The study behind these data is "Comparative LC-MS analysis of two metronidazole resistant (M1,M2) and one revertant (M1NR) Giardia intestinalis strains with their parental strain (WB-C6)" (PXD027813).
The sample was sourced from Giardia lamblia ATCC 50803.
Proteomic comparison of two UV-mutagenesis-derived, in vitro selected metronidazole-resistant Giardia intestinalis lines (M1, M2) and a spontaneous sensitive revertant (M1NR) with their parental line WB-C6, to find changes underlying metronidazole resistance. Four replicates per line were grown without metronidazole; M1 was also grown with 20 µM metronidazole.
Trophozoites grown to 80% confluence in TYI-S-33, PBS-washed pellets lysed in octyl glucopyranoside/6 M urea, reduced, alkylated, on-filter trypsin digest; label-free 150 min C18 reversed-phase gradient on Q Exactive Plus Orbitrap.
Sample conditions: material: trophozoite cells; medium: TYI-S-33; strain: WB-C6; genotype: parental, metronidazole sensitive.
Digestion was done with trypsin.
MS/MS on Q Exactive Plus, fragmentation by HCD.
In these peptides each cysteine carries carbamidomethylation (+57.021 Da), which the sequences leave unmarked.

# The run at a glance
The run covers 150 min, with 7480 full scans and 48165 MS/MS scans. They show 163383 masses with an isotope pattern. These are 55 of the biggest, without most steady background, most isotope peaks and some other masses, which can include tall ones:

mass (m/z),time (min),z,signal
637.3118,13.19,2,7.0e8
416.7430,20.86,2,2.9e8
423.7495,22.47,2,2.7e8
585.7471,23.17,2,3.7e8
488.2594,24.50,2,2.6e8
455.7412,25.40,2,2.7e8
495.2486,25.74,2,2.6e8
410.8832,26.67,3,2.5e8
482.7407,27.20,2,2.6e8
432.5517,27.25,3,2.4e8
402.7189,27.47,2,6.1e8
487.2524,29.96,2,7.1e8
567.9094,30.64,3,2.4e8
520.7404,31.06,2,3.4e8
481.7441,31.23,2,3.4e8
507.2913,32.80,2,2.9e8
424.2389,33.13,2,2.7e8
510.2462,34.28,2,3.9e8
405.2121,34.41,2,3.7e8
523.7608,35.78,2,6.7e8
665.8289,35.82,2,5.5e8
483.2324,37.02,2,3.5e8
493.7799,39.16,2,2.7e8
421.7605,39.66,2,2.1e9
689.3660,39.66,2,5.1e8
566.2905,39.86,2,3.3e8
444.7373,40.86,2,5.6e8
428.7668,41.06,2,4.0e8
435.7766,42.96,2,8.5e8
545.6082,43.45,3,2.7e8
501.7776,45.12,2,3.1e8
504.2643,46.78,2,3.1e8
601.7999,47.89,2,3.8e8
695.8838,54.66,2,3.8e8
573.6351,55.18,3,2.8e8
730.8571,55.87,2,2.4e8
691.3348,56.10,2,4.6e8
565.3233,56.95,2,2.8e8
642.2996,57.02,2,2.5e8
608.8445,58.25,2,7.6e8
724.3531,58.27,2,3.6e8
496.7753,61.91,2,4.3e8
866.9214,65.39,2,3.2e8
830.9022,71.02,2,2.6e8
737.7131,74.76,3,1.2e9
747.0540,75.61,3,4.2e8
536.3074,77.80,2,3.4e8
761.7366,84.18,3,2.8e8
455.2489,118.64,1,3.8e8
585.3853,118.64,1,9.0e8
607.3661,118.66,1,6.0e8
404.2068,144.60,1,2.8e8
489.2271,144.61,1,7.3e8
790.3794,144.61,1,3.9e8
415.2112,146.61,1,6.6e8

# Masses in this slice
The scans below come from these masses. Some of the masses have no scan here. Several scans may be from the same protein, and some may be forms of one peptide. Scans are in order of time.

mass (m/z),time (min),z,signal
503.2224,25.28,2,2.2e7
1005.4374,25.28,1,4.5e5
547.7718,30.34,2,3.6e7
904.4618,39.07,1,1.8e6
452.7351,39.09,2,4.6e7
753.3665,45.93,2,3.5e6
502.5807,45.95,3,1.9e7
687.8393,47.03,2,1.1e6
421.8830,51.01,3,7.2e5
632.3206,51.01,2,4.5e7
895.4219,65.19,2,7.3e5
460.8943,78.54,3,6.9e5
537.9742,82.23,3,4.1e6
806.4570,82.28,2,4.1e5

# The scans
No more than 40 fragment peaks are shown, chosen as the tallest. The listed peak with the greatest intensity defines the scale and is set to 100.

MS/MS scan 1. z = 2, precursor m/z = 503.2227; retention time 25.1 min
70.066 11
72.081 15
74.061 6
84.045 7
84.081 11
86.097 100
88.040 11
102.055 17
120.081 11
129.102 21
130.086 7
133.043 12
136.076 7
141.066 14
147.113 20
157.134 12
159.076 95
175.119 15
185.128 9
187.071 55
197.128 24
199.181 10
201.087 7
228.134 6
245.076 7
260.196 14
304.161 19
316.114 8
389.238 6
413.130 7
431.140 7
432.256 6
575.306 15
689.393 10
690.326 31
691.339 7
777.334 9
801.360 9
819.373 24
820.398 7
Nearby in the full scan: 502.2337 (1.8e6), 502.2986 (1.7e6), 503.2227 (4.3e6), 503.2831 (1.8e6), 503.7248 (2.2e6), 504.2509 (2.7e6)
ID: DAEDADELK
Conf.: 99%
Close rivals: none found
From: Axoneme-associated protein GASP-180 (GL50803_0016745, A8BBT5)
Identified fragments:
86.10 immonium L/I
159.08 a2
187.07 b2
690.33 y6
819.37 y7
129.10 y1-H2O
147.11 y1
102.06 immonium E
575.31 y5
260.20 y2
84.08 immonium K-NH3
88.04 a1
801.36 y7-H2O
316.11 b3
431.14 b4
245.08 int ED
84.05 immonium E-H2O
201.09 int AE
413.13 b4-H2O
130.09 y1-NH3
389.24 y3

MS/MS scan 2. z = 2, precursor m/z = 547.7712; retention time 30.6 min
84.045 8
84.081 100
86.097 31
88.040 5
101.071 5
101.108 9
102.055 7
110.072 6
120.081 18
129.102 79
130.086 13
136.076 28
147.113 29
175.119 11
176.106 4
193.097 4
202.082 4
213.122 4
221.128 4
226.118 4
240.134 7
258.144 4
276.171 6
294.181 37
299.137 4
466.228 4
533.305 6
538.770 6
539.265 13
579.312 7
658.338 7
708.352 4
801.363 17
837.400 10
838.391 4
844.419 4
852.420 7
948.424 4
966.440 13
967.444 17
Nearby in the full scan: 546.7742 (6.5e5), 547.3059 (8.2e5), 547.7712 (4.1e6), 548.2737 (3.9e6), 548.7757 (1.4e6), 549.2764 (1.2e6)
ID: KEEELGDFK
Conf.: 99%
Close rivals: none found
From: Axoneme-associated protein GASP-180 (GL50803_0016745, A8BBT5)
Identified fragments:
84.08 immonium K-NH3
129.10 y1-H2O
294.18 y2
86.10 immonium L/I
147.11 y1
120.08 immonium F
801.36 b7
966.44 y8
130.09 y1-NH3
837.40 y7
101.11 a1
84.05 immonium E-H2O
240.13 b2-H2O
579.31 y5
102.06 immonium E
276.17 y2-H2O
538.77 precursor-H2O(2+)
88.04 immonium D
466.23 y4
258.14 b2
708.35 y6
948.42 b8

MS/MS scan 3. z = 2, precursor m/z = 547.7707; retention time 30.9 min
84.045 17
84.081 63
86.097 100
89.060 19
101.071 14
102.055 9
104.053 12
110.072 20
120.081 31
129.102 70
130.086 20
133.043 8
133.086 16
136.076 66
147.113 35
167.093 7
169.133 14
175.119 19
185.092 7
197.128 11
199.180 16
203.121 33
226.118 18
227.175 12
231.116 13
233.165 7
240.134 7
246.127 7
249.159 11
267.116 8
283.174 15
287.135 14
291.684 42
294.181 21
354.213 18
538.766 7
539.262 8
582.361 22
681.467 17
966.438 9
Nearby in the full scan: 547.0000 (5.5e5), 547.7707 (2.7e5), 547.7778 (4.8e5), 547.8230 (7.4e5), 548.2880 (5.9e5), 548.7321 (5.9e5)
The same precursor as scan 2 and at about the same time. Recurring here: that scan's y1, y2 and y8.
ID: KEEELGDFK
Conf.: 90%
Close rivals: none found
From: Axoneme-associated protein GASP-180 (GL50803_0016745, A8BBT5)
Identified fragments:
86.10 immonium L/I
129.10 y1-H2O
84.08 immonium K-NH3
147.11 y1
120.08 immonium F
294.18 y2
130.09 y1-NH3
84.05 immonium E-H2O
102.06 immonium E
966.44 y8
539.26 precursor-NH3(2+)
538.77 precursor-H2O(2+)
240.13 b2-H2O

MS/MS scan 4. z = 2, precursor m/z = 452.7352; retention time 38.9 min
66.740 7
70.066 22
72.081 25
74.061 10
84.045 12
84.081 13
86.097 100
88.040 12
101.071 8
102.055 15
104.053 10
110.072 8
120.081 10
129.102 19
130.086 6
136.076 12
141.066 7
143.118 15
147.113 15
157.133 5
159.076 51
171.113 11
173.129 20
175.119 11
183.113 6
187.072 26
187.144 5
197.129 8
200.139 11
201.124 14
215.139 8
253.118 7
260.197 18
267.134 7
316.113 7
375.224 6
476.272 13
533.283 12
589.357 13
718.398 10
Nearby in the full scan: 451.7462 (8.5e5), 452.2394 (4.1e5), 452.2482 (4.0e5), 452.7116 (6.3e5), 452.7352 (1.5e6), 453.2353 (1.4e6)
ID: DAEITDLK
Conf.: 99%
Close rivals: none found
From: Axoneme-associated protein GASP-180 (GL50803_0016745, A8BBT5)
Identified fragments:
86.10 immonium L/I
159.08 a2
187.07 b2
129.10 y1-H2O
260.20 y2
102.06 immonium E
147.11 y1
84.08 immonium K-NH3
589.36 y5
476.27 y4
84.05 immonium E-H2O
88.04 a1
718.40 y6
74.06 immonium T
215.14 int IT
197.13 int IT-H2O
316.11 b3
130.09 y1-NH3
375.22 y3
187.14 int IT-CO

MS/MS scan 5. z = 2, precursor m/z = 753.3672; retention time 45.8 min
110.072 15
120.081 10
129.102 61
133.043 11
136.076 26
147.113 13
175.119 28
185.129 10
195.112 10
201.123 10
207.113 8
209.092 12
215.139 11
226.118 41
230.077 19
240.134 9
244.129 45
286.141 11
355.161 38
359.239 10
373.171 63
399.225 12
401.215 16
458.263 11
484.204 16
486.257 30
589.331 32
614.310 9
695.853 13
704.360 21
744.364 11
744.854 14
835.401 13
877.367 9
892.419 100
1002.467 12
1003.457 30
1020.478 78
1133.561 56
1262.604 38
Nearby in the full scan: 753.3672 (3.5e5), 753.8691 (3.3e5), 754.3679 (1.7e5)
ID: DKEIQGMDTELAR
Conf.: 99%
Close rivals: none found
From: Axoneme-associated protein GASP-180 (GL50803_0016745, A8BBT5)
Identified fragments:
892.42 y8
1020.48 y9
373.17 b3
1133.56 y10
244.13 b2
226.12 b2-H2O
1262.60 y11
355.16 b3-H2O
589.33 y5
1003.46 y9-NH3
486.26 b4
175.12 y1
704.36 y6
744.85 precursor-NH3(2+)
835.40 y7
695.85 y12(2+)
1002.47 y9-H2O
458.26 a4
744.36 precursor-H2O(2+)
185.13 int LA
359.24 y3
614.31 b5

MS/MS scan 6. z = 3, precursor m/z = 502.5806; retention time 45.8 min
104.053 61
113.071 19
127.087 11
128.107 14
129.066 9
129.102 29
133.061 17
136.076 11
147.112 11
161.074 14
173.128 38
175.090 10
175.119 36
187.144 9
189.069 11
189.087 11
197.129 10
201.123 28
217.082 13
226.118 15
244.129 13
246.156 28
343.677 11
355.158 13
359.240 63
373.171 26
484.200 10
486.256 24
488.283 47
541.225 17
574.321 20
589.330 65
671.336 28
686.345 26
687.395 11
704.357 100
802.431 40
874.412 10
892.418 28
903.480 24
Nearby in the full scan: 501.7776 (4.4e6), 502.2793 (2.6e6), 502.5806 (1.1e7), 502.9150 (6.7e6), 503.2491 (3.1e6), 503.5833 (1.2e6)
The same neutral mass as scan 5, at another charge and at about the same time. Shared peaks include that scan's b2, b3, b4, y1, y3, y5, y6 and y8.
ID: DKEIQGMDTELAR
Conf.: 99%
Close rivals: none found
From: Axoneme-associated protein GASP-180 (GL50803_0016745, A8BBT5)
Identified fragments:
704.36 y6
589.33 y5
359.24 y3
104.05 immonium M
488.28 y4
175.12 y1
892.42 y8
246.16 y2
671.34 b6
686.35 y6-H2O
373.17 b3
486.26 b4
226.12 b2-H2O
161.07 int GM-CO
244.13 b2
355.16 b3-H2O
217.08 int DT
343.68 y6-H2O(2+)
189.09 int DT-CO
189.07 int GM
874.41 y8-H2O

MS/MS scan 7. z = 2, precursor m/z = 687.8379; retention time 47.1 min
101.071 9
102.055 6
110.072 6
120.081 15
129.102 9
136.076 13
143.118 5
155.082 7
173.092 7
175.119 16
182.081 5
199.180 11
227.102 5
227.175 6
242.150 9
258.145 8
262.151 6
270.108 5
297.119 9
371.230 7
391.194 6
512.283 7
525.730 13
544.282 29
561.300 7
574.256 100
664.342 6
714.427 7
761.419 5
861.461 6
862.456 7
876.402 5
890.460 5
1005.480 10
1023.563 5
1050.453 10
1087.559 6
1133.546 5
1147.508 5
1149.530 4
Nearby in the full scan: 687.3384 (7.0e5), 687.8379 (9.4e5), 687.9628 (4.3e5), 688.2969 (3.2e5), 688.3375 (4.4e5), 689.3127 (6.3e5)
ID: ATDPEM(+15.99)ANQLLR
Conf.: 90%
Close rivals: none found
From: Axoneme-associated protein GASP-180 (GL50803_0016745, A8BBT5)
Identified fragments:
544.28 y9(2+)
175.12 y1
101.07 immonium Q
173.09 b2
714.43 y6
512.28 y9-CH4SO(2+)
155.08 b2-H2O
102.06 immonium E
1087.56 y9
861.46 y7
270.11 b3-H2O
1023.56 y9-CH4SO

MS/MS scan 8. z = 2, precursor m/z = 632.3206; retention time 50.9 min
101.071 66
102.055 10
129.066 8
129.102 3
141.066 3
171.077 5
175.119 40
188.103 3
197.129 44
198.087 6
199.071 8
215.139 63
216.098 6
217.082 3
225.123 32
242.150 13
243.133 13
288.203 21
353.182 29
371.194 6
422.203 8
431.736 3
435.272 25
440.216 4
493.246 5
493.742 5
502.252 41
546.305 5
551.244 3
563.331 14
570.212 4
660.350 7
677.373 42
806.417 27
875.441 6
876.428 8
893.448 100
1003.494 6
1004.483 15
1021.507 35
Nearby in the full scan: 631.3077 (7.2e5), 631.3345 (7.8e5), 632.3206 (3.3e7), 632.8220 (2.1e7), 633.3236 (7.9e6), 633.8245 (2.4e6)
ID: ELQSENQFLR
Conf.: 99%
Close rivals: none found
From: Axoneme-associated protein GASP-180 (GL50803_0016745, A8BBT5)
Identified fragments:
893.45 y7
101.07 immonium Q
215.14 a2
677.37 y5
502.25 y8-H2O(2+)
175.12 y1
1021.51 y8
225.12 b2-H2O
353.18 b3-H2O
806.42 y6
435.27 y3
288.20 y2
1004.48 y8-NH3
563.33 y4
242.15 int LQ
243.13 b2
102.06 a1
876.43 y7-NH3
199.07 int SE-H2O
660.35 y5-NH3
198.09 int QS-H2O
875.44 y7-H2O
371.19 b3
1003.49 y8-H2O
216.10 int QS
546.31 y4-NH3
440.22 b4-H2O
188.10 int QS-CO
217.08 int SE

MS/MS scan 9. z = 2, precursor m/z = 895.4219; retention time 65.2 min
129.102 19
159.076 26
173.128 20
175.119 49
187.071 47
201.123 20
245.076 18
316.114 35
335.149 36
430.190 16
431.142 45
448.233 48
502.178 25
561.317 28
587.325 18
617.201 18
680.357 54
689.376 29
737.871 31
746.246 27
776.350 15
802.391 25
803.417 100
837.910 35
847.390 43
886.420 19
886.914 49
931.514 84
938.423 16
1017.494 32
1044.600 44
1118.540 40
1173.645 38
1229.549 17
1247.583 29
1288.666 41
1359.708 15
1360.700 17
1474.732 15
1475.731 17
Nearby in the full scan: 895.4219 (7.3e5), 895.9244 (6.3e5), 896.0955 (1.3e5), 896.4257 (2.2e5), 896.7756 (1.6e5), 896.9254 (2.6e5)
Against scan 1, this peptide measures about 784.40 Da heavier. Recurring here: that scan's b2, b3 and b4. Shifted by that mass: scan 1's y1 to 931.51 (y7 here), y2 to 1044.60 (y8 here), y3 to 1173.65 (y9 here), y5 to 1359.71 (y11 here), y6 to 1474.73 (y12 here).
ID: DAEDADELKNQILCR
Conf.: 99%
Close rivals: none found
From: Axoneme-associated protein GASP-180 (GL50803_0016745, A8BBT5)
Identified fragments:
803.42 y6
931.51 y7
680.36 y11(2+)
175.12 y1
886.91 precursor-NH3(2+)
448.23 y3
187.07 b2
431.14 b4
1044.60 y8
1288.67 y10
1173.65 y9
335.15 y2
316.11 b3
837.91 y14(2+)
737.87 y12(2+)
689.38 y5
561.32 y4
746.25 b7
159.08 a2
502.18 b5
802.39 y13(2+)
886.42 precursor-H2O(2+)
245.08 int ED
587.33 y9(2+)
617.20 b6
1475.73 y12 iso1
1360.70 y11 iso1
1359.71 y11
1474.73 y12

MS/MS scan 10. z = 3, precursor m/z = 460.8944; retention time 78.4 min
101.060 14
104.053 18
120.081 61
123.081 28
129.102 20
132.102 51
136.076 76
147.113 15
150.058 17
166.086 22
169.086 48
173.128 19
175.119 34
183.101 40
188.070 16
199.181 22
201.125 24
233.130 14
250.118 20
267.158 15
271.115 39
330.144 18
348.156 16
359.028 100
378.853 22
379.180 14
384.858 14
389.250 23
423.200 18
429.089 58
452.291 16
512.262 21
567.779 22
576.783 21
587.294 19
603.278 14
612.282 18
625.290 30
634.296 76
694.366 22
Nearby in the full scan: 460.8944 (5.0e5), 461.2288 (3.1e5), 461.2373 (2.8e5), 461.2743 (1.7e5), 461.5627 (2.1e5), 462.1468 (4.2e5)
ID: LDESLPALDTLR and a calcium ion in place of two protons (+37.947 Da), position not fixed by the fragments
Conf.: 35%
Close rivals: something unlisted 65%
From: Axoneme-associated protein GASP-180 (GL50803_0016745, A8BBT5), if the peptide is right
Identified fragments:
634.30 y11(2+)
175.12 y1
625.29 y11-H2O(2+)
201.13 a2
389.25 y3
567.78 y10-H2O(2+)
512.26 y9(2+)
576.78 y10(2+)
423.20 y11(3+)
384.86 y10(3+)

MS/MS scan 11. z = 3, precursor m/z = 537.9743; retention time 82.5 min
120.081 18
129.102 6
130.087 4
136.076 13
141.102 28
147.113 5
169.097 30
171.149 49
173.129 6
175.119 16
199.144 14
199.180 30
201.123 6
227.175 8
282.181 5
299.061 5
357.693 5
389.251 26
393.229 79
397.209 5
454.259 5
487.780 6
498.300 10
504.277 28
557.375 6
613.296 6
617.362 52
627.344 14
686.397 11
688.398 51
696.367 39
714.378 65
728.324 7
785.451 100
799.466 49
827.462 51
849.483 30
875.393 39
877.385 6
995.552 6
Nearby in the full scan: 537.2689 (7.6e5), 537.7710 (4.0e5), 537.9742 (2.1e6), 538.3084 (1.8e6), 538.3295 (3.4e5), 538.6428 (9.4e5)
ID: LRLDESLPALDTLR
Conf.: 99%
Close rivals: none found
From: Axoneme-associated protein GASP-180 (GL50803_0016745, A8BBT5)
Identified fragments:
785.45 y7
393.23 y7(2+)
714.38 b6
617.36 y5
827.46 b7
688.40 y6
799.47 a7
696.37 b6-H2O
169.10 int PA
141.10 int PA-CO
504.28 y4
389.25 y3
175.12 y1
627.34 b5
498.30 b4
201.12 int SL
995.55 b9
173.13 int SL-CO
397.21 int PALD
357.69 b6(2+)
282.18 int LPA

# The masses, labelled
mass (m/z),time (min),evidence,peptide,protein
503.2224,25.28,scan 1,DAEDADELK,Axoneme-associated protein GASP-180 (A8BBT5)
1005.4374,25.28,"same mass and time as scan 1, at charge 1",DAEDADELK,Axoneme-associated protein GASP-180 (A8BBT5)
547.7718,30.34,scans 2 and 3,KEEELGDFK,Axoneme-associated protein GASP-180 (A8BBT5)
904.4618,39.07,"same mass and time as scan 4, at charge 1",DAEITDLK,Axoneme-associated protein GASP-180 (A8BBT5)
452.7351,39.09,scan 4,DAEITDLK,Axoneme-associated protein GASP-180 (A8BBT5)
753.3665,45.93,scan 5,DKEIQGMDTELAR,Axoneme-associated protein GASP-180 (A8BBT5)
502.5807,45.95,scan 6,DKEIQGMDTELAR,Axoneme-associated protein GASP-180 (A8BBT5)
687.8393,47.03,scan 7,ATDPEM(+15.99)ANQLLR,Axoneme-associated protein GASP-180 (A8BBT5)
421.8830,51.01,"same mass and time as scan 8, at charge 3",ELQSENQFLR,Axoneme-associated protein GASP-180 (A8BBT5)
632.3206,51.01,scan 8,ELQSENQFLR,Axoneme-associated protein GASP-180 (A8BBT5)
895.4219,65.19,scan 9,DAEDADELKNQILCR,Axoneme-associated protein GASP-180 (A8BBT5)
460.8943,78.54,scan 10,LDESLPALDTLR with a calcium ion in place of two protons (+37.947 Da); the site is not settled (only a guess),"Axoneme-associated protein GASP-180 (A8BBT5), if the peptide is right"
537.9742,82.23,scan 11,LRLDESLPALDTLR,Axoneme-associated protein GASP-180 (A8BBT5)
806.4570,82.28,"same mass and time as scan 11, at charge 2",LRLDESLPALDTLR,Axoneme-associated protein GASP-180 (A8BBT5)

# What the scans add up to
- Scans 1, 2, 3, 4, 5, 6, 7, 8, 9 and 11: 8 peptides of Axoneme-associated protein GASP-180 (GL50803_0016745, A8BBT5). These scans cover residues 673-693, 750-772, 814-823, 837-849 and 852-865 of its 1039 residues. Scan 10 may belong here too.